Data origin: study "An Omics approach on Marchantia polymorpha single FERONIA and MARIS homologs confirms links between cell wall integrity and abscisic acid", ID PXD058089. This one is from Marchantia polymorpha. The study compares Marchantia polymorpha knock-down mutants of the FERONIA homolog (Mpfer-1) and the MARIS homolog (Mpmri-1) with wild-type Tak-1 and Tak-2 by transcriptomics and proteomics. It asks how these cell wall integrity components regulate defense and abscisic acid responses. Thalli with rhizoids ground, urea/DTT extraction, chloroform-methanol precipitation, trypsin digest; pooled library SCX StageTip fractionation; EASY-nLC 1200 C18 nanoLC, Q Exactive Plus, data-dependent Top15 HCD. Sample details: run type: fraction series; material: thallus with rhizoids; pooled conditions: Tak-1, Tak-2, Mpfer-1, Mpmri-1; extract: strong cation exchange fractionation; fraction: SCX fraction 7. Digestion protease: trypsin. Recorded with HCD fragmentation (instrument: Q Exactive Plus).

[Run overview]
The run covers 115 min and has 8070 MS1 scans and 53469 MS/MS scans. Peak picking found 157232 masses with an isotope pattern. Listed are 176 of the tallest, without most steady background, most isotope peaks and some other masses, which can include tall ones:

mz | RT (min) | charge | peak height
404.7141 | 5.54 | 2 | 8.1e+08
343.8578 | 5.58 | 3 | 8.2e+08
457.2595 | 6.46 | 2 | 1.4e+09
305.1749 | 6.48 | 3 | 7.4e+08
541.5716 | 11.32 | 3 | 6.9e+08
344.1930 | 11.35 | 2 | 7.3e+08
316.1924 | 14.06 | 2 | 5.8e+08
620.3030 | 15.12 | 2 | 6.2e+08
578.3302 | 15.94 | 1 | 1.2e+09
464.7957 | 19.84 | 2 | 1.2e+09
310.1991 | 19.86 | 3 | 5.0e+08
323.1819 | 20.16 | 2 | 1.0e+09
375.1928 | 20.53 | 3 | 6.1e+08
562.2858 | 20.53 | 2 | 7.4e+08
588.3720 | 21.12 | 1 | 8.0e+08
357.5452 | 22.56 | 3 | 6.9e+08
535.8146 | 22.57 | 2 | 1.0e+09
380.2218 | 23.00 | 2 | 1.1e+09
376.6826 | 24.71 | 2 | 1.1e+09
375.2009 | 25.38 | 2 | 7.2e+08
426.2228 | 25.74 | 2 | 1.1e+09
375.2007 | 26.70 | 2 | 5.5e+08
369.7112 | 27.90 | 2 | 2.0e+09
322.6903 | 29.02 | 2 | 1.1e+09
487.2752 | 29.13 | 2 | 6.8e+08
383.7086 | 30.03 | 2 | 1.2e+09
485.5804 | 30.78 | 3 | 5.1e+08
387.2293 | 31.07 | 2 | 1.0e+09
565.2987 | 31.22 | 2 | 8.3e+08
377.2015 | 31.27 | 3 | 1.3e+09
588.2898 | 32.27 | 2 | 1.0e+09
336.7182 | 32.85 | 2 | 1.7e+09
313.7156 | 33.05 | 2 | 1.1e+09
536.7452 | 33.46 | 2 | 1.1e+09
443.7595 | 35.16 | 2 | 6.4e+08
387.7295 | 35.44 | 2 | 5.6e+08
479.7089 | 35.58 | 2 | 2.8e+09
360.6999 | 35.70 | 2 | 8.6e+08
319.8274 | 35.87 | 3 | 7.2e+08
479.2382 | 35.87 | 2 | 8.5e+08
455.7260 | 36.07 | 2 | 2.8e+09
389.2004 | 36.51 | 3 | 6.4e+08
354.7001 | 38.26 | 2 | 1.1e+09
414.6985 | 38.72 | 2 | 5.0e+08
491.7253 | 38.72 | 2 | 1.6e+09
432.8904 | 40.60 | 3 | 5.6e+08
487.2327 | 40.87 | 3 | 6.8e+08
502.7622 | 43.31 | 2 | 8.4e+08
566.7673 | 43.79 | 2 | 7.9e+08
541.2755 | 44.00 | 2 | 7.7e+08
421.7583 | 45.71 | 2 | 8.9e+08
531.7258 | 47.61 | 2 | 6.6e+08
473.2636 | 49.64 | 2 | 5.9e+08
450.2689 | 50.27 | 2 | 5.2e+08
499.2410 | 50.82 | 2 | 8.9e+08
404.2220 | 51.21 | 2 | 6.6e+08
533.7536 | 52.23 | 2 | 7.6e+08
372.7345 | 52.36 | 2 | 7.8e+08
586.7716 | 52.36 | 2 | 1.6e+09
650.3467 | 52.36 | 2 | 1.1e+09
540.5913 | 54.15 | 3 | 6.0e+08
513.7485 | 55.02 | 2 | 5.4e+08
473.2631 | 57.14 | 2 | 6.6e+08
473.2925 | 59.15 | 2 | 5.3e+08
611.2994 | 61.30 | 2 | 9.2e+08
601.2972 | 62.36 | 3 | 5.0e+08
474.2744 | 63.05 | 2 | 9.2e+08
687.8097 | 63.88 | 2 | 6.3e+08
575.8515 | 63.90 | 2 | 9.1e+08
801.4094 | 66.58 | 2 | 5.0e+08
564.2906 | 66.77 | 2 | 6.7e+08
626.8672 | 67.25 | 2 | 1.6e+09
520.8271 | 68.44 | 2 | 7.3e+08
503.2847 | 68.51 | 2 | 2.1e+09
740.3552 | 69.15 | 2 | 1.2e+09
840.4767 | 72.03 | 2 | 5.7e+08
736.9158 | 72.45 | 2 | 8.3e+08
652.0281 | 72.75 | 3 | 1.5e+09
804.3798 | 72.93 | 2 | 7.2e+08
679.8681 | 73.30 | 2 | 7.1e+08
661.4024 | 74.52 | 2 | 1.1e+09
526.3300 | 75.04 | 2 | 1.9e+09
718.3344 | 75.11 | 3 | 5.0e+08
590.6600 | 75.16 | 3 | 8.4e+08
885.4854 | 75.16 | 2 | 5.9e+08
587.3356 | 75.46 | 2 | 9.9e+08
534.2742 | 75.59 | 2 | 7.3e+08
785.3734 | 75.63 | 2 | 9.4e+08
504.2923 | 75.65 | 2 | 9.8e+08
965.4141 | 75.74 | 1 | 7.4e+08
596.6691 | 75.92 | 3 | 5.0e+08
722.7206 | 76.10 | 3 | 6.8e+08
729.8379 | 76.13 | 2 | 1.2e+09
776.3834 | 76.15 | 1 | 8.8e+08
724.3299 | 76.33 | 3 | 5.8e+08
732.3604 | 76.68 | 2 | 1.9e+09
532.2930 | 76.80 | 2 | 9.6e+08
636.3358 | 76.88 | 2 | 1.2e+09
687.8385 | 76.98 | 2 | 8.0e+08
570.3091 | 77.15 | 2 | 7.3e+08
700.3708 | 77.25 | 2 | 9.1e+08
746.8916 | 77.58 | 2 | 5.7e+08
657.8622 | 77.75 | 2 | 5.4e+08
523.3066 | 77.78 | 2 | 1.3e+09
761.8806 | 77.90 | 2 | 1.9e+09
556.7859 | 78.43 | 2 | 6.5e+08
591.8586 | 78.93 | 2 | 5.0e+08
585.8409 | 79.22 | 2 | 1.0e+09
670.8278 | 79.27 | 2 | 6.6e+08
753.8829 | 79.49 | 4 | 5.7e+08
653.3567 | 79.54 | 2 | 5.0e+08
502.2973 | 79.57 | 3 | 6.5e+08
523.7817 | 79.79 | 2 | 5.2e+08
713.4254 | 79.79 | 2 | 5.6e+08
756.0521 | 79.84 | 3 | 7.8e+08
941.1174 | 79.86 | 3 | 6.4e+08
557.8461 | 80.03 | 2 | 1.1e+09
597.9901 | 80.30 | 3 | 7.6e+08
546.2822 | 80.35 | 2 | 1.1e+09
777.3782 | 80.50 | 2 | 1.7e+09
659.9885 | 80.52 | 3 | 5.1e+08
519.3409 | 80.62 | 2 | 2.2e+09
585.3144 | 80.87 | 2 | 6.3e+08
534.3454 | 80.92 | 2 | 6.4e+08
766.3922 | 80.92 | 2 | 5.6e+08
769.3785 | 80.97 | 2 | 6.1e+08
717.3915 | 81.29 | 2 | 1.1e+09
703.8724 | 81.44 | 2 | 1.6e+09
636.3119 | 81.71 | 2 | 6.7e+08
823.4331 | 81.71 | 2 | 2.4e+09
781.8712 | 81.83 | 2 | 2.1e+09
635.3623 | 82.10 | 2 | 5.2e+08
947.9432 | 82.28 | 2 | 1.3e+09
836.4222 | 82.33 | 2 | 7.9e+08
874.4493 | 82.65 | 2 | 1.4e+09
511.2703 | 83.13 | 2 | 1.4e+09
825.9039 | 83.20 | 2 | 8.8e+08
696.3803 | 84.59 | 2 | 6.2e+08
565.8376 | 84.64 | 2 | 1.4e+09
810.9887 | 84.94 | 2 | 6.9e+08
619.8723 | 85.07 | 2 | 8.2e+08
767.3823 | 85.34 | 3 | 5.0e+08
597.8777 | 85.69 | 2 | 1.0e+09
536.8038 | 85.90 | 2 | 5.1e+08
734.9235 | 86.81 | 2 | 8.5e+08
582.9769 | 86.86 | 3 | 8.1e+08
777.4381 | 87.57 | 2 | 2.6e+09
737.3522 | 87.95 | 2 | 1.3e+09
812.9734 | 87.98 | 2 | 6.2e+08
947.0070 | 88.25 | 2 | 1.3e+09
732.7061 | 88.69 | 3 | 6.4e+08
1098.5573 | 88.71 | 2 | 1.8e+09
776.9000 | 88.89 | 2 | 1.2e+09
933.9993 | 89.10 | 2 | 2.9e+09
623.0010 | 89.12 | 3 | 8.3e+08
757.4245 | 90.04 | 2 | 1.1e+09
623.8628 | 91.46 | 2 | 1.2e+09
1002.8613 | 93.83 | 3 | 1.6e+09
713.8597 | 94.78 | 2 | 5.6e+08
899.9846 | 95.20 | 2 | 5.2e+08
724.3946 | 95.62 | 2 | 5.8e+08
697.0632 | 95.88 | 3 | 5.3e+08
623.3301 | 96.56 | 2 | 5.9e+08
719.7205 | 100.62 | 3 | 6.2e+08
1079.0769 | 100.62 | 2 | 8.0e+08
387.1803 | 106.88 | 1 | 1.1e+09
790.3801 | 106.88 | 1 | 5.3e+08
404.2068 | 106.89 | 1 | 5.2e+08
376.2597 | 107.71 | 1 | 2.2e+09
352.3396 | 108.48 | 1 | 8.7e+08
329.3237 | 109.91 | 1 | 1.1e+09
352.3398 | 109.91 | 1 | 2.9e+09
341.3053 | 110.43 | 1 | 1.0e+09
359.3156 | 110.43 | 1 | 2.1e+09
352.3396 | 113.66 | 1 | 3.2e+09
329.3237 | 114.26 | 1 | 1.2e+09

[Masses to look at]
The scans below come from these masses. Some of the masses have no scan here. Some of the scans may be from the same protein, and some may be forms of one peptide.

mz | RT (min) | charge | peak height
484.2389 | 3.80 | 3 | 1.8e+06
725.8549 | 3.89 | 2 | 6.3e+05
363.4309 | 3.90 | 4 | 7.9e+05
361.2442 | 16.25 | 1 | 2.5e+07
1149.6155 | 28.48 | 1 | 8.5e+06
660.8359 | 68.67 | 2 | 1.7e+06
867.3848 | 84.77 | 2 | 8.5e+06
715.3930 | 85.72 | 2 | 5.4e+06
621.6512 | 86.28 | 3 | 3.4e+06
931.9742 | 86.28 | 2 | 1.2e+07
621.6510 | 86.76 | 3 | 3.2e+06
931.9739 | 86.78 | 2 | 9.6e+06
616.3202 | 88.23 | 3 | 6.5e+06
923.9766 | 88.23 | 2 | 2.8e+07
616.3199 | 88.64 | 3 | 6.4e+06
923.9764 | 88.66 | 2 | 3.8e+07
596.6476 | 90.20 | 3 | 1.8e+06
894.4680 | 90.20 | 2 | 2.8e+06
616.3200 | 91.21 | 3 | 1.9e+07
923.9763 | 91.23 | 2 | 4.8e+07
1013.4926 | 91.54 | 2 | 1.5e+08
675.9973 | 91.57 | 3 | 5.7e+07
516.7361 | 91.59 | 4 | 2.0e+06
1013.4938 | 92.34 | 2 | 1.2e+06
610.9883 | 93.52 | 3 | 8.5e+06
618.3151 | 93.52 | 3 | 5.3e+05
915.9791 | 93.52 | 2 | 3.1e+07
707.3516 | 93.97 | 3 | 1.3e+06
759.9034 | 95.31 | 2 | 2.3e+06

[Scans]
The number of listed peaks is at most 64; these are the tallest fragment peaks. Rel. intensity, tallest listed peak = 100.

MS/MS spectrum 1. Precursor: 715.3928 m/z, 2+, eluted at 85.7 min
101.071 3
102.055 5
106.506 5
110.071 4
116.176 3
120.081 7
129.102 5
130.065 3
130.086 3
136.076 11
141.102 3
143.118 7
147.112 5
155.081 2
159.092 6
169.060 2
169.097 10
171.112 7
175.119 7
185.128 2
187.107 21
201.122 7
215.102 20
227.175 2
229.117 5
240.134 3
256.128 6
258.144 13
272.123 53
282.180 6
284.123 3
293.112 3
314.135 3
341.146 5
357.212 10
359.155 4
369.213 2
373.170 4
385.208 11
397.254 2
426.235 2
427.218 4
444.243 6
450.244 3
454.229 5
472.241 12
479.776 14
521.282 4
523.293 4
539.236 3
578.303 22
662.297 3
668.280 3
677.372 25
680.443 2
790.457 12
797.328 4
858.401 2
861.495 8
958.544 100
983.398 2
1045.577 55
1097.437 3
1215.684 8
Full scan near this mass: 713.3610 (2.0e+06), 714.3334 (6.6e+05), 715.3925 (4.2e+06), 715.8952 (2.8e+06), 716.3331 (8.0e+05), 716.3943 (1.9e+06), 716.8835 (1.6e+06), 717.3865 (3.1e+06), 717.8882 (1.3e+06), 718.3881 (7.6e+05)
Fragment ions: 175.119 y(1), 450.244 y(3), 521.282 y(4), 578.303 y(5), 677.372 y(6), 790.457 y(7), 861.495 y(8), 958.544 y(9), 479.776 y(9) 2+, 1045.577 y(10), 523.293 y(10) 2+, 1215.684 y(12), 215.102 b(2), 272.123 b(3), 385.208 b(4), 472.241 b(5), 454.229 b(5)-H2O, 187.107 a(2), 357.212 a(4), 444.243 a(5), 141.102 internal PA-CO, 143.118 internal GL-CO, 169.097 internal PA, 171.112 internal GL, 185.128 internal AI, 201.122 internal LS, 240.134 internal GLS-H2O, 256.128 internal SPA, 258.144 internal GLS, 282.180 internal PAI, 369.213 internal LSPA, 101.071 immonium Q, 120.081 immonium F
Candidate sequences: {"DVGLSPAIVGAFQR": "99%"}
From: Ubiquinone biosynthesis protein (AXG93_4003s1160, A0A176WBJ1)

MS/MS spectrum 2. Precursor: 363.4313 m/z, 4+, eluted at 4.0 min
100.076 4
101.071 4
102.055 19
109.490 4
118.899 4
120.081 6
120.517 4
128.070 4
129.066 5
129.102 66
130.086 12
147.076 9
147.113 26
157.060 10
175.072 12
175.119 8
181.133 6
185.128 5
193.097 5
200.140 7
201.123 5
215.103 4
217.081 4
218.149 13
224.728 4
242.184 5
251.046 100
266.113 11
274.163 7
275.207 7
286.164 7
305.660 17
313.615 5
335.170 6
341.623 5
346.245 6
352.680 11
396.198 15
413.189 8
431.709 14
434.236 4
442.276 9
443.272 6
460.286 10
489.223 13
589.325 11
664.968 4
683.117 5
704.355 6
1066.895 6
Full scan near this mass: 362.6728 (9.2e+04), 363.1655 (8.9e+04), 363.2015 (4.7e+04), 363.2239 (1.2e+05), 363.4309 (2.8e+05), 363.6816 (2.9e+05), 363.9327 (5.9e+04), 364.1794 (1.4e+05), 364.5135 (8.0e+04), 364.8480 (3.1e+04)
Fragment ions: 147.113 y(1), 275.207 y(2), 346.245 y(3), 460.286 y(4), 589.325 y(5), 704.355 y(6), 352.680 y(6) 2+, 396.198 y(7) 2+, 242.184 b(2), 129.102 y(1)-H2O, 130.086 y(1)-NH3, 442.276 y(4)-H2O, 286.164 y(5)-H2O 2+, 102.055 immonium E
Candidate sequences: {"LKEDSSSDENAKK": "99%"}
From: Ubiquinone biosynthesis protein (AXG93_4003s1160, A0A176WBJ1)

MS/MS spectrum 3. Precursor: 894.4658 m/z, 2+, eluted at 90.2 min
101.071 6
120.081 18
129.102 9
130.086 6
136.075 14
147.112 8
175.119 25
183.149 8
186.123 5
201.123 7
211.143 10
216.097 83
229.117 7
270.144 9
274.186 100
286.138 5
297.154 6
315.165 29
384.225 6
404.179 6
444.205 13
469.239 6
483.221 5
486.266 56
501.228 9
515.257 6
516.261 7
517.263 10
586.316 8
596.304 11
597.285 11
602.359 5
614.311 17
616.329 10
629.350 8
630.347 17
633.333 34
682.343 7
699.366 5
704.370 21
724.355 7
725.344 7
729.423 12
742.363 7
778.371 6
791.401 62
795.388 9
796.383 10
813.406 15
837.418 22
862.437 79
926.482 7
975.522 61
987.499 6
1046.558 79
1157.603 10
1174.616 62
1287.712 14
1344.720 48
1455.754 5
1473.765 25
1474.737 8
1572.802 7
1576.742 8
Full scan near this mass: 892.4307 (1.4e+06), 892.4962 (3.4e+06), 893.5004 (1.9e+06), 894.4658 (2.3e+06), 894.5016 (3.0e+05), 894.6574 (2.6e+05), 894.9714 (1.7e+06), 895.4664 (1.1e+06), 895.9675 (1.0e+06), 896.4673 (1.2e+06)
Fragment ions: 175.119 y(1), 274.186 y(2), 486.266 y(4), 633.333 y(5), 704.370 y(6), 791.401 y(7), 862.437 y(8), 975.522 y(9), 1046.558 y(10), 1174.616 y(11), 1287.712 y(12), 1344.720 y(13), 1473.765 y(14), 216.097 b(2), 315.165 b(3), 444.205 b(4), 501.228 b(5), 614.311 b(6), 742.363 b(7), 813.406 b(8), 926.482 b(9), 469.239 y(4)-NH3, 1455.754 y(14)-H2O, 297.154 b(3)-H2O, 483.221 b(5)-H2O, 596.304 b(6)-H2O, 597.285 b(6)-NH3, 724.355 b(7)-H2O, 725.344 b(7)-NH3, 796.383 b(8)-NH3, 586.316 a(6), 201.123 internal VE-CO, 229.117 internal VE, 286.138 internal VEG, 384.225 internal QALA, 101.071 immonium Q, 120.081 immonium F
Candidate sequences: {"TNVEGLQALASAFPDVR": "99%"}
From: Dimethylargininase (Mp_6g15230, A0AAF6BS91)

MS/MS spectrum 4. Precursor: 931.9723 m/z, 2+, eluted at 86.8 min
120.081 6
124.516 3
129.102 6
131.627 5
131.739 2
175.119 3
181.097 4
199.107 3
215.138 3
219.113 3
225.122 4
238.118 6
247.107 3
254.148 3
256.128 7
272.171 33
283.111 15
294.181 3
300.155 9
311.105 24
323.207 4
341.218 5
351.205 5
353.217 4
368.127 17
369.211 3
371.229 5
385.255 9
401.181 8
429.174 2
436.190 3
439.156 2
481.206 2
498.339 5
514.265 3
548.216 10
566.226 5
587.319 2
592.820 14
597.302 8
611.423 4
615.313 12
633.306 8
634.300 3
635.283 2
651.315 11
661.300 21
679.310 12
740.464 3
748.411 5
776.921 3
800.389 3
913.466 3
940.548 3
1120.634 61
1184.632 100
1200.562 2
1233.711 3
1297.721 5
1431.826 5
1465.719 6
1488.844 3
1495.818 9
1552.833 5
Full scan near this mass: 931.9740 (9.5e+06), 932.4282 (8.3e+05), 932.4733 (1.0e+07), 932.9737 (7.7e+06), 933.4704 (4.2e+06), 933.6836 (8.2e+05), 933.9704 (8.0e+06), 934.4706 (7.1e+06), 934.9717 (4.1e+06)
Fragment ions: 175.119 y(1), 272.171 y(2), 385.255 y(3), 498.339 y(4), 611.423 y(5), 740.464 y(6), 940.548 y(8), 1184.632 y(10), 592.820 y(10) 2+, 1297.721 y(11), 1495.818 y(13), 748.411 y(13) 2+, 1552.833 y(14), 776.921 y(14) 2+, 311.105 b(2), 368.127 b(3), 566.226 b(5), 679.310 b(6), 1120.634 y(10)-CH4SO, 1233.711 y(11)-CH4SO, 1431.826 y(13)-CH4SO, 1488.844 y(14)-CH4SO, 247.107 b(2)-CH4SO, 401.181 b(4)-CH4SO, 548.216 b(5)-H2O, 615.313 b(6)-CH4SO, 661.300 b(6)-H2O, 283.111 a(2), 651.315 a(6), 181.097 internal PT-H2O, 199.107 internal PT, 215.138 internal TI, 238.118 internal GPT-H2O, 256.128 internal GPT, 369.211 internal GPTI
Candidate sequences: {"M[Oxidation]YGPTIPM[Oxidation]AEEILIPR": "99%"}
From: Amine oxidase domain-containing protein (AXG93_1988s1270, A0A176VX22)

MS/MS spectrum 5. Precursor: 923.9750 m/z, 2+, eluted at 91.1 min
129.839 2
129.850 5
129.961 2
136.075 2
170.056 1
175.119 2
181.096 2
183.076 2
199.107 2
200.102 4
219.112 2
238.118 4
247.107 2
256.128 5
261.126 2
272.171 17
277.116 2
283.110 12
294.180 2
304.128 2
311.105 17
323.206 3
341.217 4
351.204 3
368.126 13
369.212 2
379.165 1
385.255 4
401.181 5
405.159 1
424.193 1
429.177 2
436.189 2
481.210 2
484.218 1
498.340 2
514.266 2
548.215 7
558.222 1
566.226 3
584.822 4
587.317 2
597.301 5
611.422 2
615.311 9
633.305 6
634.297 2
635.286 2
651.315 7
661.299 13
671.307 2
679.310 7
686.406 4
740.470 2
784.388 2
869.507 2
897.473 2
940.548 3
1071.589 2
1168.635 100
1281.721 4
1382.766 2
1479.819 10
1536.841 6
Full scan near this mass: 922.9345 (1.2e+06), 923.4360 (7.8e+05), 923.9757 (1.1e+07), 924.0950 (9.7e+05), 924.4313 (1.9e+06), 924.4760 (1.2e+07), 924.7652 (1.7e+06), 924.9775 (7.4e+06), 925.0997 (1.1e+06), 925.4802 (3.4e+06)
Compared with scan 4, this peptide measures about 15.99 Da lighter. The peaks in common include scan 4's b(6), y(1), y(2), y(3), y(4), y(5), y(6) and y(8). Moved by the same mass, divided by the ion's charge: that scan's y(10) to 1168.635, y(10) 2+ to 584.822, y(11) to 1281.721, y(13) to 1479.819, y(14) to 1536.841.
Fragment ions: 175.119 y(1), 272.171 y(2), 385.255 y(3), 498.340 y(4), 611.422 y(5), 740.470 y(6), 869.507 y(7), 940.548 y(8), 1071.589 y(9), 1168.635 y(10), 584.822 y(10) 2+, 1281.721 y(11), 1382.766 y(12), 1479.819 y(13), 1536.841 y(14), 311.105 b(2), 368.126 b(3), 566.226 b(5), 679.310 b(6), 247.107 b(2)-CH4SO, 304.128 b(3)-CH4SO, 401.181 b(4)-CH4SO, 548.215 b(5)-H2O, 615.311 b(6)-CH4SO, 661.299 b(6)-H2O, 283.110 a(2), 651.315 a(6), 181.096 internal PT-H2O, 199.107 internal PT, 238.118 internal GPT-H2O, 256.128 internal GPT, 369.212 internal GPTI, 429.177 internal PMAE, 558.222 internal PMAEE, 671.307 internal PMAEEI, 136.075 immonium Y
Candidate sequences: {"M[Oxidation]YGPTIPMAEEILIPR": "99%"}
From: Amine oxidase domain-containing protein (AXG93_1988s1270, A0A176VX22)

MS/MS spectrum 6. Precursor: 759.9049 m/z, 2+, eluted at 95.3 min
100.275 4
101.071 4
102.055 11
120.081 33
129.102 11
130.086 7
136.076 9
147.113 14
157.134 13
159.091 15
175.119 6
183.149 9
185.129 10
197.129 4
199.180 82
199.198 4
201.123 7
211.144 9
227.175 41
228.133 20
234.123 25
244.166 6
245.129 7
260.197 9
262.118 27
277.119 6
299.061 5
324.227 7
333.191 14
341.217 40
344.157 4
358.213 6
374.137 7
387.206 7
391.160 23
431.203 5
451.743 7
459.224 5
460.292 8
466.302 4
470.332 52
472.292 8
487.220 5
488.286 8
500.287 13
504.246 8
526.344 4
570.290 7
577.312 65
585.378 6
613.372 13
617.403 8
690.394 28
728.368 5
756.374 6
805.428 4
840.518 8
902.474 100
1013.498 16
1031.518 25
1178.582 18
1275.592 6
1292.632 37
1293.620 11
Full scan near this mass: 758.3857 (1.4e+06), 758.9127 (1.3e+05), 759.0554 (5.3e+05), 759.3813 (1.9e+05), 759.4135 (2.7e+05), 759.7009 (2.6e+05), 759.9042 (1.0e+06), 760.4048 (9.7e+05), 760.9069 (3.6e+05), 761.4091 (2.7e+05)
Fragment ions: 147.113 y(1), 333.191 y(2), 577.312 y(4), 690.394 y(5), 805.428 y(6), 902.474 y(7), 451.743 y(7) 2+, 1031.518 y(8), 1178.582 y(9), 1292.632 y(10), 227.175 b(2), 341.217 b(3), 488.286 b(4), 129.102 y(1)-H2O, 130.086 y(1)-NH3, 1013.498 y(8)-H2O, 1275.592 y(10)-NH3, 199.180 a(2), 460.292 a(4), 183.149 internal LP-CO, 211.144 internal LP, 228.133 internal IN, 234.123 internal NF-CO, 245.129 internal PF, 262.118 internal NF, 277.119 internal FE, 358.213 internal LPF, 391.160 internal NFE, 431.203 internal PFW, 504.246 internal INFE, 570.290 internal PDLPF, 756.374 internal PDLPFW, 102.055 immonium E, 120.081 immonium F, 159.091 immonium W
Candidate sequences: {"LINFEPDLPFWK": "99%"}
From: Amine oxidase domain-containing protein (AXG93_1988s1270, A0A176VX22)

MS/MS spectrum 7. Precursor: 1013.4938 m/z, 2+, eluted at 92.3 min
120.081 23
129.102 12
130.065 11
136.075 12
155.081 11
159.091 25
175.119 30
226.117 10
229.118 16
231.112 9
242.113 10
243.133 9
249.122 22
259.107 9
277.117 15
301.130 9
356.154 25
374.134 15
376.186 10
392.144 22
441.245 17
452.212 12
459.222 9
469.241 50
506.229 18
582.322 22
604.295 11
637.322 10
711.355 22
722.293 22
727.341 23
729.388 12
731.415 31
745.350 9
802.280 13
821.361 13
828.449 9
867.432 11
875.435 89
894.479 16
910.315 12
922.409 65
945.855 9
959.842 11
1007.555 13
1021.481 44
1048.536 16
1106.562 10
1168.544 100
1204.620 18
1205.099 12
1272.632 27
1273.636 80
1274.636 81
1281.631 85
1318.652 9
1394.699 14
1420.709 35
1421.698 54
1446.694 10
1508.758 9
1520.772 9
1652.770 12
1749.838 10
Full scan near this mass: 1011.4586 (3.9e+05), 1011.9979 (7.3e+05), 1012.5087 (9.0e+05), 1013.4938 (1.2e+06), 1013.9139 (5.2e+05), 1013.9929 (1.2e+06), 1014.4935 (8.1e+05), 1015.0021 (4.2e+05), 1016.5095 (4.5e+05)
Fragment ions: 175.119 y(1), 722.293 y(6), 821.361 y(7), 922.409 y(8), 1021.481 y(9), 1168.544 y(10), 1281.631 y(11), 1508.758 y(13), 875.435 y(16) 2+, 277.117 b(2), 745.350 b(7), 1520.772 b(14), 259.107 b(2)-H2O, 727.341 b(7)-H2O, 249.122 a(2), 155.081 internal PG, 242.113 internal PGS, 356.154 internal PGSN, 469.241 internal PGSNI, 582.322 internal PGSNII, 120.081 immonium F
Candidate sequences: {"EFPGSNIIFVTVTDDESR": "99%"}
From: Amine oxidase domain-containing protein (AXG93_1988s1270, A0A176VX22)

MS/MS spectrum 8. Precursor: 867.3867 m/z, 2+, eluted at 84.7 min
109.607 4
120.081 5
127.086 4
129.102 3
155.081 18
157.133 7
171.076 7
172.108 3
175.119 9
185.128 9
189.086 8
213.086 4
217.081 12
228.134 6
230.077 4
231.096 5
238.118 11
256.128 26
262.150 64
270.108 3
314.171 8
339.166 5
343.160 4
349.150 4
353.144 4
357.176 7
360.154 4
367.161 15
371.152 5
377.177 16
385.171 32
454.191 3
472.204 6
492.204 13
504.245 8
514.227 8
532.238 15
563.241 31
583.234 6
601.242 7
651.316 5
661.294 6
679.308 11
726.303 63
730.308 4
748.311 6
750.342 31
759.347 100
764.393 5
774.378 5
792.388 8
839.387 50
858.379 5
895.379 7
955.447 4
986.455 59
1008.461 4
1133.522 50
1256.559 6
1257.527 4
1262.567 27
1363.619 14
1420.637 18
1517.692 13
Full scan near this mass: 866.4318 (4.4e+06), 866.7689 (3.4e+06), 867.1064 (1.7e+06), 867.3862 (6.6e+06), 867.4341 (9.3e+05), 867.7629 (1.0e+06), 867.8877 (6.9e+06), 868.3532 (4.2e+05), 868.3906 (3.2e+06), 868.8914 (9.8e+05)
Fragment ions: 175.119 y(1), 262.150 y(2), 377.177 y(3), 492.204 y(4), 563.241 y(5), 726.303 y(6), 839.387 y(7), 986.455 y(8), 1133.522 y(9), 1262.567 y(10), 1363.619 y(11), 1420.637 y(12), 1517.692 y(13), 759.347 y(13) 2+, 217.081 b(2), 371.152 b(4), 472.204 b(5), 601.242 b(6), 748.311 b(7), 895.379 b(8), 1008.461 b(9), 360.154 y(3)-NH3, 750.342 y(13)-H2O 2+, 353.144 b(4)-H2O, 454.191 b(5)-H2O, 583.234 b(6)-H2O, 730.308 b(7)-H2O, 189.086 a(2), 343.160 a(4), 858.379 precursor-H2O 2+, 127.086 internal PG-CO, 155.081 internal PG, 213.086 internal DP, 231.096 internal TE, 238.118 internal PGT-H2O, 256.128 internal PGT, 270.108 internal DPG, 385.171 internal PGTE, 532.238 internal PGTEF, 679.308 internal PGTEFF, 120.081 immonium F
Candidate sequences: {"TDPGTEFFLYADDSR": "99%"}
From: Amine oxidase domain-containing protein (AXG93_1988s1270, A0A176VX22)

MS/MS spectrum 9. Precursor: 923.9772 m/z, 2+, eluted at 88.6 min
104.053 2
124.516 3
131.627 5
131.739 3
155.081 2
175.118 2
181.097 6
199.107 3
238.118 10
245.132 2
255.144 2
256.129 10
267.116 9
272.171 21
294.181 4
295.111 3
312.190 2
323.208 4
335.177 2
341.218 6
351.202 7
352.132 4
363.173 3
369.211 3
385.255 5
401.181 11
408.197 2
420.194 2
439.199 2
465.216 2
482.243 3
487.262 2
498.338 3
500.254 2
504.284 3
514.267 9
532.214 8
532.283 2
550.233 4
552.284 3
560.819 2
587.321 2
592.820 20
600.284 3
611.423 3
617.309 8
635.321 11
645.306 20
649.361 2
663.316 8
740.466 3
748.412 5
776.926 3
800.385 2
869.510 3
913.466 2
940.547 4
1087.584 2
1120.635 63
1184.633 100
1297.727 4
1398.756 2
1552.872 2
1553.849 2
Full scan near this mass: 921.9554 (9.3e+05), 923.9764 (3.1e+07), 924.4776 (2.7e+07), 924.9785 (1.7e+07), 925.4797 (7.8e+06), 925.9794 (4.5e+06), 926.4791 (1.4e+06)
The same precursor as scan 5, but 2 min earlier. A modification may sit on another residue here, which would move the fragments between the two sites. The peaks in common include that scan's y(1), y(2), y(3), y(4), y(5), y(6), y(7) and y(8).
Fragment ions: 175.118 y(1), 272.171 y(2), 385.255 y(3), 498.338 y(4), 611.423 y(5), 740.466 y(6), 869.510 y(7), 940.547 y(8), 1087.584 y(9), 1184.633 y(10), 592.820 y(10) 2+, 1297.727 y(11), 649.361 y(11) 2+, 1398.756 y(12), 748.412 y(13) 2+, 776.926 y(14) 2+, 295.111 b(2), 352.132 b(3), 550.233 b(5), 663.316 b(6), 255.144 y(2)-NH3, 1120.635 y(10)-CH4SO, 560.819 y(10)-CH4SO 2+, 645.306 b(6)-H2O, 267.116 a(2), 635.321 a(6), 155.081 internal GP, 181.097 internal PT-H2O, 199.107 internal PT, 238.118 internal GPT-H2O, 256.129 internal GPT, 294.181 internal PTI-H2O, 312.190 internal PTI, 369.211 internal GPTI, 104.053 immonium M
Candidate sequences: {"MYGPTIPM[Oxidation]AEEILIPR": "99%"}
From: Amine oxidase domain-containing protein (AXG93_1988s1270, A0A176VX22)

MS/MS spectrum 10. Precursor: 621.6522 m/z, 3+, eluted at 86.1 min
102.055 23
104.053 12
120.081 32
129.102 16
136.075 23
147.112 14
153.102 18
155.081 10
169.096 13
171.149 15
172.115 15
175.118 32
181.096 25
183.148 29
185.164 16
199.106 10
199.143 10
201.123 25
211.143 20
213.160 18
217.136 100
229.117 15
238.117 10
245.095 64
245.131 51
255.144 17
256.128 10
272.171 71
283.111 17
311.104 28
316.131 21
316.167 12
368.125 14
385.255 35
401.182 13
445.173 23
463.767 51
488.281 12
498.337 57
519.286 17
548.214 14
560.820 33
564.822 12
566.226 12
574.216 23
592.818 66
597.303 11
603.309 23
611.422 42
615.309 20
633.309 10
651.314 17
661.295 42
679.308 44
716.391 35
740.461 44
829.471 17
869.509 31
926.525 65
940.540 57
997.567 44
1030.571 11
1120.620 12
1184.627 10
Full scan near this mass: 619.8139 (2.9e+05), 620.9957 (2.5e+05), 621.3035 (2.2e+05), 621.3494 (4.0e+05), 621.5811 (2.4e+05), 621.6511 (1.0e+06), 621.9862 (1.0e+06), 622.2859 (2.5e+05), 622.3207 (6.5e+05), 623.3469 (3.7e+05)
The same neutral mass as scan 4, at another charge. Recurring here: scan 4's y(2), y(3), y(4), y(5), y(6), y(8), y(10) and y(10) 2+.
Fragment ions: 175.118 y(1), 272.171 y(2), 385.255 y(3), 498.337 y(4), 611.422 y(5), 740.461 y(6), 869.509 y(7), 940.540 y(8), 1184.627 y(10), 592.818 y(10) 2+, 311.104 b(2), 368.125 b(3), 566.226 b(5), 679.308 b(6), 255.144 y(2)-NH3, 560.820 y(10)-CH4SO 2+, 401.182 b(4)-CH4SO, 548.214 b(5)-H2O, 615.309 b(6)-CH4SO, 661.295 b(6)-H2O, 283.111 a(2), 651.314 a(6), 238.117 internal GPT-H2O, 256.128 internal GPT, 316.131 internal PM[Oxidation]A, 445.173 internal PM[Oxidation]AE, 574.216 internal PM[Oxidation]AEE, 102.055 immonium E, 104.053 immonium M, 136.075 immonium Y
Candidate sequences: {"M[Oxidation]YGPTIPM[Oxidation]AEEILIPR": "99%"}
From: Amine oxidase domain-containing protein (AXG93_1988s1270, A0A176VX22)
Likely also present: MIAPIIDELAR/2 at m/z 621.35, with 245.131 b(2), 316.167 b(3), 488.281 y(4), 603.309 y(5), 716.391 y(6), 829.471 y(7), 926.525 y(8), 997.567 y(9)

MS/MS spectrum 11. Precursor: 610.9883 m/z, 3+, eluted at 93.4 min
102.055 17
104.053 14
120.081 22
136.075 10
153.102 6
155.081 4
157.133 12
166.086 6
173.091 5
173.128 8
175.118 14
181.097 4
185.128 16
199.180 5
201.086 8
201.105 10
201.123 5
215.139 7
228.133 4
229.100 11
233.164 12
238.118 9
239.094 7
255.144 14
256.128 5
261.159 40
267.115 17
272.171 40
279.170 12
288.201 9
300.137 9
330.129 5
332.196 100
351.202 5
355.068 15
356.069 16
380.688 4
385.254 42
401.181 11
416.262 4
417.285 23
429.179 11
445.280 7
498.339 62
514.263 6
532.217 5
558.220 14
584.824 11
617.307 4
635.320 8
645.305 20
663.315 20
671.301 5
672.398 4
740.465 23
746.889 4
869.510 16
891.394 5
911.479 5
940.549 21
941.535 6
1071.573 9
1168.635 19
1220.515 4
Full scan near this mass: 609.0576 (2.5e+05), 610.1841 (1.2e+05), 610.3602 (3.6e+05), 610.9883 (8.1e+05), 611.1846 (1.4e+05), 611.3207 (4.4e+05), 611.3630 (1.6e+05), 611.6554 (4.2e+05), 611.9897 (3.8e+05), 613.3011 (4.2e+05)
Relative to scan 5, this peptide measures about 15.99 Da lighter. Shared peaks include that scan's y(2), y(3), y(4), y(6), y(7), y(8), y(10) and y(10) 2+. Moved by the same mass: scan 5's b(6) to 663.315.
Fragment ions: 175.118 y(1), 272.171 y(2), 385.254 y(3), 498.339 y(4), 740.465 y(6), 869.510 y(7), 940.549 y(8), 1168.635 y(10), 584.824 y(10) 2+, 663.315 b(6), 255.144 y(2)-NH3, 532.217 b(5)-H2O, 645.305 b(6)-H2O, 267.115 a(2), 635.320 a(6), 155.081 internal GP, 173.091 internal AE-CO, 201.086 internal AE, 201.105 internal PM-CO, 215.139 internal TI, 229.100 internal PM, 238.118 internal GPT-H2O, 256.128 internal GPT, 300.137 internal PMA, 330.129 internal AEE, 429.179 internal PMAE, 558.220 internal PMAEE, 671.301 internal PMAEEI, 102.055 immonium E, 104.053 immonium M, 136.075 immonium Y
Candidate sequences: {"MYGPTIPMAEEILIPR": "99%"}
From: Amine oxidase domain-containing protein (AXG93_1988s1270, A0A176VX22)

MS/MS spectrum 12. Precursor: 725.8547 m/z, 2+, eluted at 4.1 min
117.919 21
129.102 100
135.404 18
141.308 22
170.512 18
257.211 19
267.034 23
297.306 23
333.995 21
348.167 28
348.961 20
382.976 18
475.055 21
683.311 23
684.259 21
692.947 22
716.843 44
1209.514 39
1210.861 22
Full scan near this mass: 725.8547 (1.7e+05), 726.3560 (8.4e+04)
Fragment ions: 1209.514 y(11), 129.102 y(1)-H2O, 716.843 precursor-H2O 2+
Candidate sequences: {"KLKEDSSSDENAK": "60%", "something unlisted": "40%"}
From: Ubiquinone biosynthesis protein (AXG93_4003s1160, A0A176WBJ1), if the peptide is right

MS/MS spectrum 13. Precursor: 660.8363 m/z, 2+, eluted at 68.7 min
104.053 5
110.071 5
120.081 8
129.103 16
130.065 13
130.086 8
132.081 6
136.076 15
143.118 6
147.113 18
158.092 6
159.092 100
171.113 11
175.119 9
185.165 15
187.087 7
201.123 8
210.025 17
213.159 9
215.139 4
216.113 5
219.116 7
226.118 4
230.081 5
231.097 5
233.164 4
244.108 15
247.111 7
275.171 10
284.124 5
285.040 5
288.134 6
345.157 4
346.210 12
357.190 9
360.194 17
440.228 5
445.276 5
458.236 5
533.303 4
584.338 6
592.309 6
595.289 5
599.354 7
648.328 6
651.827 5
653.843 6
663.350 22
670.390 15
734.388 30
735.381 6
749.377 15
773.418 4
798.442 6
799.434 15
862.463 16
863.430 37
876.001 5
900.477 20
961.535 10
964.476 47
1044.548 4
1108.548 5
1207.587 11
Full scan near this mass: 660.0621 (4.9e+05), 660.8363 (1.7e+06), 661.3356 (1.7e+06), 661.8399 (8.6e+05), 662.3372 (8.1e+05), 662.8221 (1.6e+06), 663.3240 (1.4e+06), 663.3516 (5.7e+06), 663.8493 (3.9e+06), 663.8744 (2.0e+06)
Fragment ions: 147.113 y(1), 275.171 y(3), 346.210 y(4), 445.276 y(5), 592.309 y(6), 663.350 y(7), 734.388 y(8), 863.430 y(9), 964.476 y(10), 1207.587 y(12), 171.113 b(2), 357.190 b(3), 458.236 b(4), 129.103 y(1)-H2O, 130.086 y(1)-NH3, 201.123 y(2)-NH3, 599.354 y(7)-CH4SO, 670.390 y(8)-CH4SO, 799.434 y(9)-CH4SO, 900.477 y(10)-CH4SO, 595.289 y(12)-H2O 2+, 440.228 b(4)-H2O, 143.118 a(2), 651.827 precursor-H2O 2+, 216.113 internal GW-CO, 219.116 internal M[Oxidation]V-CO, 231.097 internal TE, 244.108 internal GW, 247.111 internal M[Oxidation]V, 288.134 internal WT, 345.157 internal GWT, 104.053 immonium M, 159.092 immonium W
Candidate sequences: {"LGWTEAAM[Oxidation]VAGAK": "99%"}
From: Ubiquinone biosynthesis protein (AXG93_4003s1160, A0A176WBJ1)

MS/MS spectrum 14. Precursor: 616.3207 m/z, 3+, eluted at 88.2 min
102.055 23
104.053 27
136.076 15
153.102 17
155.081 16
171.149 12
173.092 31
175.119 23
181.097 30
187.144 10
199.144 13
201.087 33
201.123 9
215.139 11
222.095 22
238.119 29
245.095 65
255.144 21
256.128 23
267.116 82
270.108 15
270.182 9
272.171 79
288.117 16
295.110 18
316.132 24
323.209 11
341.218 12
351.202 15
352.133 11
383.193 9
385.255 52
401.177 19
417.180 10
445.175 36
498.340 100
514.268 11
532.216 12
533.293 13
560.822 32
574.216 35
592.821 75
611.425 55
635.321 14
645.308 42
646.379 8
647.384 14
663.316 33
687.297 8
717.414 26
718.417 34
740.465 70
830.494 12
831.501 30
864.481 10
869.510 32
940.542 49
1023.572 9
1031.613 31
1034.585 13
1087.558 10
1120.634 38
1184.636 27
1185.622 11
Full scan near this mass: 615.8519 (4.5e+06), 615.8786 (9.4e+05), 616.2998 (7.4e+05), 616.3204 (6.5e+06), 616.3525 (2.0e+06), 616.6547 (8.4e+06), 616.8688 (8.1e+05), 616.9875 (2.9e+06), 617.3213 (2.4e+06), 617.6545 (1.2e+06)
The same neutral mass as scan 9, at another charge and at about the same time. Shared peaks include scan 9's y(3), y(4), y(5), y(6), y(7), y(8), y(10) and y(10) 2+.
Fragment ions: 175.119 y(1), 272.171 y(2), 385.255 y(3), 498.340 y(4), 611.425 y(5), 740.465 y(6), 869.510 y(7), 940.542 y(8), 1184.636 y(10), 592.821 y(10) 2+, 295.110 b(2), 352.133 b(3), 663.316 b(6), 255.144 y(2)-NH3, 1120.634 y(10)-CH4SO, 560.822 y(10)-CH4SO 2+, 645.308 b(6)-H2O, 267.116 a(2), 635.321 a(6), 155.081 internal GP, 187.144 internal TI-CO, 215.139 internal TI, 238.119 internal GPT-H2O, 245.095 internal PM[Oxidation], 256.128 internal GPT, 316.132 internal PM[Oxidation]A, 445.175 internal PM[Oxidation]AE, 574.216 internal PM[Oxidation]AEE, 687.297 internal PM[Oxidation]AEEI, 102.055 immonium E, 104.053 immonium M, 136.076 immonium Y
Candidate sequences: {"MYGPTIPM[Oxidation]AEEILIPR": "99%"}
From: Amine oxidase domain-containing protein (AXG93_1988s1270, A0A176VX22)
Likely also present: AESLLALADSLK/2 at m/z 615.85, with 201.087 b(2), 288.117 b(3), 533.293 y(5), 646.379 y(6), 717.414 y(7), 830.494 y(8)

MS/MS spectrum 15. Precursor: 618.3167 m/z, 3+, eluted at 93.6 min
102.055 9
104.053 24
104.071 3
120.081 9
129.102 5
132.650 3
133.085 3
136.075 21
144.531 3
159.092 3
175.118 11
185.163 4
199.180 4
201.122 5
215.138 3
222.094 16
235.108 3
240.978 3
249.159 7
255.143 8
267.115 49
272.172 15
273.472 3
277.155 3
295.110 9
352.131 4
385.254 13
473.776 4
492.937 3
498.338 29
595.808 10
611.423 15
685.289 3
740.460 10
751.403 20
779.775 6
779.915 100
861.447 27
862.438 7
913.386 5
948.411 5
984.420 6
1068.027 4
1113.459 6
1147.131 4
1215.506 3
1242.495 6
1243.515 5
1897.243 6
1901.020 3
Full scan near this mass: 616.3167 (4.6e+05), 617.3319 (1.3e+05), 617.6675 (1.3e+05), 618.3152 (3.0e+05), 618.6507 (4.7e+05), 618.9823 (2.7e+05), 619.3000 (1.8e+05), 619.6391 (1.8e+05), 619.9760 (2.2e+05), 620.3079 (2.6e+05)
Fragment ions: none
Candidate sequences: unknown

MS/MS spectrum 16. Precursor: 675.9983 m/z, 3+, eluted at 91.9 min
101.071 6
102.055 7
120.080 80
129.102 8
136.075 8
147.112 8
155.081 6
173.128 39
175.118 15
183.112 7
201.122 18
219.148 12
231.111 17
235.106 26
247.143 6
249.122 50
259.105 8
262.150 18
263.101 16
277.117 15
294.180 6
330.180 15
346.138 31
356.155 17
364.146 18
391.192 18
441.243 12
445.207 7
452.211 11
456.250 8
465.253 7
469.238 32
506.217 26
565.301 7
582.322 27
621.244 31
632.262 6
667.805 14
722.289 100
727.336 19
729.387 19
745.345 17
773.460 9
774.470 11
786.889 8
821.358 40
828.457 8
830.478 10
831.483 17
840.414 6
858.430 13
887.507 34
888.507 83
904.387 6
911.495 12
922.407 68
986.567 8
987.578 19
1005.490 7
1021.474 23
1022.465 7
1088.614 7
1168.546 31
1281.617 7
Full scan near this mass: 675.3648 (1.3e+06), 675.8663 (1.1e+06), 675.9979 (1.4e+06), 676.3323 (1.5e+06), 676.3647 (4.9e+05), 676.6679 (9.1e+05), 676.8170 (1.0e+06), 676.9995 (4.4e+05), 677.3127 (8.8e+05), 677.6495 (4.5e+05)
Same neutral mass as scan 7, in a different charge state and at about the same time. Recurring here: that scan's b(7), y(1), y(6), y(7), y(8), y(9), y(10) and y(11).
Fragment ions: 175.118 y(1), 262.150 y(2), 391.192 y(3), 506.217 y(4), 621.244 y(5), 722.289 y(6), 821.358 y(7), 922.407 y(8), 1021.474 y(9), 1168.546 y(10), 1281.617 y(11), 277.117 b(2), 632.262 b(6), 745.345 b(7), 858.430 b(8), 1005.490 b(9), 904.387 y(8)-H2O, 259.105 b(2)-H2O, 356.155 b(3)-H2O, 727.336 b(7)-H2O, 840.414 b(8)-H2O, 102.055 a(1), 249.122 a(2), 155.081 internal PG, 173.128 internal VT-CO, 183.112 internal VT-H2O, 201.122 internal VT, 219.148 internal FV-CO, 247.143 internal FV, 469.238 internal PGSNI, 582.322 internal PGSNII, 120.080 immonium F
Candidate sequences: {"EFPGSNIIFVTVTDDESR": "99%"}
From: Amine oxidase domain-containing protein (AXG93_1988s1270, A0A176VX22)

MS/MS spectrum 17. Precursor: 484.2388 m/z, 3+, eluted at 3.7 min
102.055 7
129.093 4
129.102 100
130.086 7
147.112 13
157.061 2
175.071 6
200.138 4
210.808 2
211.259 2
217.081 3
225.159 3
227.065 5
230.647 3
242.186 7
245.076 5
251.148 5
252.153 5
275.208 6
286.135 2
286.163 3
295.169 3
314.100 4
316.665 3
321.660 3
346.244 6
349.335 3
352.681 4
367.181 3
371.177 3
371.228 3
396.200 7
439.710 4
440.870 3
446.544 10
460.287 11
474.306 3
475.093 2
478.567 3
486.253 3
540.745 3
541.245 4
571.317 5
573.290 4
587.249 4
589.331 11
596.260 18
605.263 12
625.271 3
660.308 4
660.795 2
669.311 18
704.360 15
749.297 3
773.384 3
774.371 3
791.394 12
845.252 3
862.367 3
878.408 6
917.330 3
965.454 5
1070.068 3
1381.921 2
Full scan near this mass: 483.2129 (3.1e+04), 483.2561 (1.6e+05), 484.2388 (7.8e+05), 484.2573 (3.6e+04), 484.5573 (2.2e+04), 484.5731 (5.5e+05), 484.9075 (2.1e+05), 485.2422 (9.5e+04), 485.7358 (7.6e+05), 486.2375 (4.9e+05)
The same neutral mass as scan 2, in a different charge state and at about the same time. Shared peaks include that scan's y(1), y(2), y(3), y(4), y(5), y(6), y(6) 2+ and y(7) 2+.
Fragment ions: 147.112 y(1), 275.208 y(2), 346.244 y(3), 460.287 y(4), 230.647 y(4) 2+, 589.331 y(5), 295.169 y(5) 2+, 704.360 y(6), 352.681 y(6) 2+, 791.394 y(7), 396.200 y(7) 2+, 878.408 y(8), 439.710 y(8) 2+, 965.454 y(9), 540.745 y(10) 2+, 605.263 y(11) 2+, 669.311 y(12) 2+, 446.544 y(12) 3+, 242.186 b(2), 371.228 b(3), 486.253 b(4), 573.290 b(5), 660.308 b(6), 862.367 b(8), 129.102 y(1)-H2O, 130.086 y(1)-NH3, 571.317 y(5)-H2O, 286.163 y(5)-H2O 2+, 773.384 y(7)-H2O, 774.371 y(7)-NH3, 596.260 y(11)-H2O 2+, 660.795 y(12)-NH3 2+, 225.159 b(2)-NH3, 321.660 b(6)-H2O 2+, 478.567 precursor-NH3 3+, 157.061 internal SS-H2O, 175.071 internal SS, 200.138 internal AK, 217.081 internal ED-CO, 227.065 internal ED-H2O, 245.076 internal ED, 102.055 immonium E
Candidate sequences: {"LKEDSSSDENAKK": "99%"}
From: Ubiquinone biosynthesis protein (AXG93_4003s1160, A0A176WBJ1)

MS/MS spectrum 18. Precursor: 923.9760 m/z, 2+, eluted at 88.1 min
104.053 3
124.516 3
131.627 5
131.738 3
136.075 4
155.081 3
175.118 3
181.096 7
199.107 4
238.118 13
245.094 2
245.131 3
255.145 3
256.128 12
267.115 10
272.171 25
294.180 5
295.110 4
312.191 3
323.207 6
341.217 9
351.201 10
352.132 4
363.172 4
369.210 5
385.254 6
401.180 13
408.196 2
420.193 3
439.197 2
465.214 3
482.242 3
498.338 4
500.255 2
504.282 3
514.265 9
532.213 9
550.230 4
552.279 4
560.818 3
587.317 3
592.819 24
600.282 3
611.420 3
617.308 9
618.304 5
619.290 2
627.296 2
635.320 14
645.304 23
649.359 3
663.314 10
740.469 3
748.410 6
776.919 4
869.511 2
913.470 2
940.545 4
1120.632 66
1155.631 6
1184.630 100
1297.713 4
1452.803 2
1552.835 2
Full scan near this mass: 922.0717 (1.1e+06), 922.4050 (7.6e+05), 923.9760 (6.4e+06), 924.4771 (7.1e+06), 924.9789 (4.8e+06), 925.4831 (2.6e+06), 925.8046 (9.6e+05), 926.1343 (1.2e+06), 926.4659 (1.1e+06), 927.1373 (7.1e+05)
The same precursor as scan 5, but 3 min earlier. A modification may sit on another residue here, which would move the fragments between the two sites. The peaks in common include scan 5's y(1), y(2), y(3), y(4), y(5), y(6), y(7) and y(8).
Fragment ions: 175.118 y(1), 272.171 y(2), 385.254 y(3), 498.338 y(4), 611.420 y(5), 740.469 y(6), 869.511 y(7), 940.545 y(8), 1184.630 y(10), 592.819 y(10) 2+, 1297.713 y(11), 649.359 y(11) 2+, 748.410 y(13) 2+, 1552.835 y(14), 776.919 y(14) 2+, 295.110 b(2), 352.132 b(3), 550.230 b(5), 663.314 b(6), 255.145 y(2)-NH3, 1120.632 y(10)-CH4SO, 560.818 y(10)-CH4SO 2+, 645.304 b(6)-H2O, 267.115 a(2), 635.320 a(6), 155.081 internal GP, 181.096 internal PT-H2O, 199.107 internal PT, 238.118 internal GPT-H2O, 245.094 internal PM[Oxidation], 256.128 internal GPT, 294.180 internal PTI-H2O, 312.191 internal PTI, 369.210 internal GPTI, 104.053 immonium M, 136.075 immonium Y
Candidate sequences: {"MYGPTIPM[Oxidation]AEEILIPR": "99%"}
From: Amine oxidase domain-containing protein (AXG93_1988s1270, A0A176VX22)

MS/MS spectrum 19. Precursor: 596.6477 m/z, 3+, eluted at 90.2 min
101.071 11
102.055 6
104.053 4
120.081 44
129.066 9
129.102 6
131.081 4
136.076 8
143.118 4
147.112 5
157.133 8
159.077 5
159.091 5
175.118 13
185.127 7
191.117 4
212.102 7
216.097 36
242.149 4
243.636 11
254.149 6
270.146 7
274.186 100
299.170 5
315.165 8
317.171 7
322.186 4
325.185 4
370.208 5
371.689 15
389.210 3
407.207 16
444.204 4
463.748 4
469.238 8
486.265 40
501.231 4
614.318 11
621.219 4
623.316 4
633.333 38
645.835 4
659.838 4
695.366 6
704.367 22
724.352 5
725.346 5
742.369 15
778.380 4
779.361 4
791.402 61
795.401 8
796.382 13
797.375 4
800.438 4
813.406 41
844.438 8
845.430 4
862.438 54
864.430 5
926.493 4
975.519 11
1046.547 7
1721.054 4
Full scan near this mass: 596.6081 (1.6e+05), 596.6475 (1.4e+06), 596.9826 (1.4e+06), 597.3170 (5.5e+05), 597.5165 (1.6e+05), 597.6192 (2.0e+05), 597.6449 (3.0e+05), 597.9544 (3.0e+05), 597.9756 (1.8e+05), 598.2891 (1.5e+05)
The same neutral mass as scan 3, in a different charge state and at about the same time. Recurring here: scan 3's y(1), y(2), y(4), y(5), y(6), y(7), y(8) and y(9).
Fragment ions: 175.118 y(1), 274.186 y(2), 389.210 y(3), 486.265 y(4), 243.636 y(4) 2+, 633.333 y(5), 317.171 y(5) 2+, 704.367 y(6), 791.402 y(7), 862.438 y(8), 975.519 y(9), 216.097 b(2), 315.165 b(3), 444.204 b(4), 501.231 b(5), 614.318 b(6), 742.369 b(7), 813.406 b(8), 926.493 b(9), 469.238 y(4)-NH3, 725.346 b(7)-NH3, 795.401 b(8)-H2O, 796.382 b(8)-NH3, 131.081 internal AS-CO, 157.133 internal AL-CO, 159.077 internal AS, 185.127 internal AL, 242.149 internal LQ, 299.170 internal GLQ, 370.208 internal GLQA, 101.071 immonium Q, 102.055 immonium E, 120.081 immonium F
Candidate sequences: {"TNVEGLQALASAFPDVR": "99%"}
From: Dimethylargininase (Mp_6g15230, A0AAF6BS91)

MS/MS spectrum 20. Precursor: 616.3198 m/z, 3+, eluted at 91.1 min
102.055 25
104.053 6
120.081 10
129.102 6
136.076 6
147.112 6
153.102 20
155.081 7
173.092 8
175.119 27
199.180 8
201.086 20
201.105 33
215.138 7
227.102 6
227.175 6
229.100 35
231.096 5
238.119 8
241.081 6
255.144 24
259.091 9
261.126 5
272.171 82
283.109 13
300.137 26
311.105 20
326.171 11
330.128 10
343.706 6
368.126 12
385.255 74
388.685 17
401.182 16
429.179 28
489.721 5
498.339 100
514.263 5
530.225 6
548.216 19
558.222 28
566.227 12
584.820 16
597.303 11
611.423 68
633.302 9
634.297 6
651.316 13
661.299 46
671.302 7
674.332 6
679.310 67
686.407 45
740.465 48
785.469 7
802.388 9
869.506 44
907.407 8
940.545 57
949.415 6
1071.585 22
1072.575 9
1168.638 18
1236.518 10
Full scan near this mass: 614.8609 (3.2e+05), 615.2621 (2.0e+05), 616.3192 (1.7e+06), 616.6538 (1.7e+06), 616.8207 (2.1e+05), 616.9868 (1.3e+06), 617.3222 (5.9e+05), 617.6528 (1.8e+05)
Same neutral mass as scan 18, in a different charge state, but 3 min later. A modification may sit on another residue here, which would move the fragments between the two sites. Recurring here: scan 18's y(1), y(2), y(3), y(4), y(5), y(6), y(7) and y(8).
Fragment ions: 175.119 y(1), 272.171 y(2), 385.255 y(3), 498.339 y(4), 611.423 y(5), 740.465 y(6), 869.506 y(7), 940.545 y(8), 1071.585 y(9), 1168.638 y(10), 584.820 y(10) 2+, 311.105 b(2), 368.126 b(3), 566.227 b(5), 679.310 b(6), 907.407 b(8), 1236.518 b(11), 255.144 y(2)-NH3, 401.182 b(4)-CH4SO, 548.216 b(5)-H2O, 661.299 b(6)-H2O, 283.109 a(2), 651.316 a(6), 155.081 internal GP, 173.092 internal AE-CO, 199.180 internal IL-CO, 201.086 internal AE, 201.105 internal PM-CO, 215.138 internal TI, 227.175 internal IL, 229.100 internal PM, 231.096 internal EE-CO, 241.081 internal EE-H2O, 259.091 internal EE, 300.137 internal PMA, 330.128 internal AEE, 429.179 internal PMAE, 558.222 internal PMAEE, 671.302 internal PMAEEI, 102.055 immonium E, 104.053 immonium M, 136.076 immonium Y
Candidate sequences: {"M[Oxidation]YGPTIPMAEEILIPR": "99%"}
From: Amine oxidase domain-containing protein (AXG93_1988s1270, A0A176VX22)

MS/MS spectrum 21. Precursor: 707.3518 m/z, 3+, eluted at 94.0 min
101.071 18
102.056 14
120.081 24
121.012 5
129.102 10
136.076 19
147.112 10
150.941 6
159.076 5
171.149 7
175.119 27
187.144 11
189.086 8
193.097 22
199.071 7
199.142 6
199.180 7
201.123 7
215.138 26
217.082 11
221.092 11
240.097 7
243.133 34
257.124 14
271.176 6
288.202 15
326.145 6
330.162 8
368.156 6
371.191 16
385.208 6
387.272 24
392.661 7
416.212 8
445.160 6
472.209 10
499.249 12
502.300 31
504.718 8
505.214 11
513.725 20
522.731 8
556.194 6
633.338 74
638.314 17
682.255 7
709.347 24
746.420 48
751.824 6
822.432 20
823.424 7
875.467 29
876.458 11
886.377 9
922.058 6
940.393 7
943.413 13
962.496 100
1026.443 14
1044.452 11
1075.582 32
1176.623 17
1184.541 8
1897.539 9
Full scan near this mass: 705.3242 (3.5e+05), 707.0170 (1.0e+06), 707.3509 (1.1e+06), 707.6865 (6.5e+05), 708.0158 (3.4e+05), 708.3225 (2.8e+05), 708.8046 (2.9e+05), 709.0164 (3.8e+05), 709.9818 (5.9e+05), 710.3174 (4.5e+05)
Fragment ions: 175.119 y(1), 288.202 y(2), 387.272 y(3), 502.300 y(4), 633.338 y(5), 746.420 y(6), 875.467 y(7), 962.496 y(8), 1075.582 y(9), 1176.623 y(10), 243.133 b(2), 371.191 b(3), 499.249 b(4), 943.413 b(8), 1044.452 b(9), 271.176 y(2)-NH3, 1026.443 b(9)-H2O, 215.138 a(2), 189.086 internal SE-CO, 199.071 internal SE-H2O, 201.123 internal LS, 217.082 internal SE, 257.124 internal QQ, 101.071 immonium Q, 102.056 immonium E
Candidate sequences: {"IEQQSDNQTLSEIMDVLR via the M+1 peak": "99%"}
From: Amine oxidase domain-containing protein (AXG93_1988s1270, A0A176VX22)

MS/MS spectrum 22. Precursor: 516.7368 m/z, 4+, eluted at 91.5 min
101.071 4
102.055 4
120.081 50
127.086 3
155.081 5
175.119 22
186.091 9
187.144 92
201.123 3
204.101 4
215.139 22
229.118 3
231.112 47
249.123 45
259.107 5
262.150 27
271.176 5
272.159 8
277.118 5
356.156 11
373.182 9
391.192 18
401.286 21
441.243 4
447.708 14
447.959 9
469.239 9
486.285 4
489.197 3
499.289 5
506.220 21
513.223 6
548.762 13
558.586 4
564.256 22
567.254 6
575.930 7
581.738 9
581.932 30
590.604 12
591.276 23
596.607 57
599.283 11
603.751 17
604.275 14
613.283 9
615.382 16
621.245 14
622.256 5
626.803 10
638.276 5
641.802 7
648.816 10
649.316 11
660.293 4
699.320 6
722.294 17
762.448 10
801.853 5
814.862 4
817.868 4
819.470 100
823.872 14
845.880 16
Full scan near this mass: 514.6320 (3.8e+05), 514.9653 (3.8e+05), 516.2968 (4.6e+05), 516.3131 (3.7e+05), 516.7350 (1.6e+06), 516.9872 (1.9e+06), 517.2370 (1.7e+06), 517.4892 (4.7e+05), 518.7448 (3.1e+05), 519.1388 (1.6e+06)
Fragment ions: none
Candidate sequences: not identified

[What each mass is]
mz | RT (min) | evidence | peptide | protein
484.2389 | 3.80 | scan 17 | LKEDSSSDENAKK | Ubiquinone biosynthesis protein (A0A176WBJ1)
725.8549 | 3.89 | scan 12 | KLKEDSSSDENAK (uncertain) | Ubiquinone biosynthesis protein (A0A176WBJ1), if the peptide is right
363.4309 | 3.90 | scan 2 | LKEDSSSDENAKK | Ubiquinone biosynthesis protein (A0A176WBJ1)
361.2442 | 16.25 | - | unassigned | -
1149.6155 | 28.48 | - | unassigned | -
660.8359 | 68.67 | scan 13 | LGWTEAAM[Oxidation]VAGAK | Ubiquinone biosynthesis protein (A0A176WBJ1)
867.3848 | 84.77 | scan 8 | TDPGTEFFLYADDSR | Amine oxidase domain-containing protein (A0A176VX22)
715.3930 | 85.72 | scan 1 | DVGLSPAIVGAFQR | Ubiquinone biosynthesis protein (A0A176WBJ1)
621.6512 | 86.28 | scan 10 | M[Oxidation]YGPTIPM[Oxidation]AEEILIPR | Amine oxidase domain-containing protein (A0A176VX22)
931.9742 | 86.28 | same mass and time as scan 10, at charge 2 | M[Oxidation]YGPTIPM[Oxidation]AEEILIPR | Amine oxidase domain-containing protein (A0A176VX22)
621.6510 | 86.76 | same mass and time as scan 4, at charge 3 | M[Oxidation]YGPTIPM[Oxidation]AEEILIPR | Amine oxidase domain-containing protein (A0A176VX22)
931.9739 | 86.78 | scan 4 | M[Oxidation]YGPTIPM[Oxidation]AEEILIPR | Amine oxidase domain-containing protein (A0A176VX22)
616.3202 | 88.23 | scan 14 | MYGPTIPM[Oxidation]AEEILIPR | Amine oxidase domain-containing protein (A0A176VX22)
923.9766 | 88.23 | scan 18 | MYGPTIPM[Oxidation]AEEILIPR | Amine oxidase domain-containing protein (A0A176VX22)
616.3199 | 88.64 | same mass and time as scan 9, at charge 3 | MYGPTIPM[Oxidation]AEEILIPR | Amine oxidase domain-containing protein (A0A176VX22)
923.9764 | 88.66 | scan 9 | MYGPTIPM[Oxidation]AEEILIPR | Amine oxidase domain-containing protein (A0A176VX22)
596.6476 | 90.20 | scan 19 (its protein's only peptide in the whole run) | TNVEGLQALASAFPDVR | Dimethylargininase (A0AAF6BS91) (rests on one peptide)
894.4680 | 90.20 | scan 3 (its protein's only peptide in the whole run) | TNVEGLQALASAFPDVR | Dimethylargininase (A0AAF6BS91) (rests on one peptide)
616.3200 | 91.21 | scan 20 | M[Oxidation]YGPTIPMAEEILIPR | Amine oxidase domain-containing protein (A0A176VX22)
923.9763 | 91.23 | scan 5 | M[Oxidation]YGPTIPMAEEILIPR | Amine oxidase domain-containing protein (A0A176VX22)
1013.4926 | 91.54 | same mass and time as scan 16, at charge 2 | EFPGSNIIFVTVTDDESR | Amine oxidase domain-containing protein (A0A176VX22)
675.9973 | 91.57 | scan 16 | EFPGSNIIFVTVTDDESR | Amine oxidase domain-containing protein (A0A176VX22)
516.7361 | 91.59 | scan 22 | unassigned | -
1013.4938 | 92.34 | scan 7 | EFPGSNIIFVTVTDDESR | Amine oxidase domain-containing protein (A0A176VX22)
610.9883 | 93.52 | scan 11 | MYGPTIPMAEEILIPR | Amine oxidase domain-containing protein (A0A176VX22)
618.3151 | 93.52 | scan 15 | unassigned | -
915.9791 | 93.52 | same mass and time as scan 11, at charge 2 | MYGPTIPMAEEILIPR | Amine oxidase domain-containing protein (A0A176VX22)
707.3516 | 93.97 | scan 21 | IEQQSDNQTLSEIMDVLR via the M+1 peak | Amine oxidase domain-containing protein (A0A176VX22)
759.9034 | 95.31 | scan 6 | LINFEPDLPFWK | Amine oxidase domain-containing protein (A0A176VX22)

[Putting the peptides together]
- Scans 1, 2, 13 and 17: 3 peptides of Ubiquinone biosynthesis protein (AXG93_4003s1160, A0A176WBJ1). These scans cover residues 138-150 and 185-211 of its 386 residues. Scan 12 may belong here too.
- Scans 4, 5, 6, 7, 8, 9, 10, 11, 14, 16, 18, 20 and 21: 5 peptides of Amine oxidase domain-containing protein (AXG93_1988s1270, A0A176VX22). These scans cover residues 286-297, 323-337, 349-366, 368-385 and 387-402 of its 526 residues.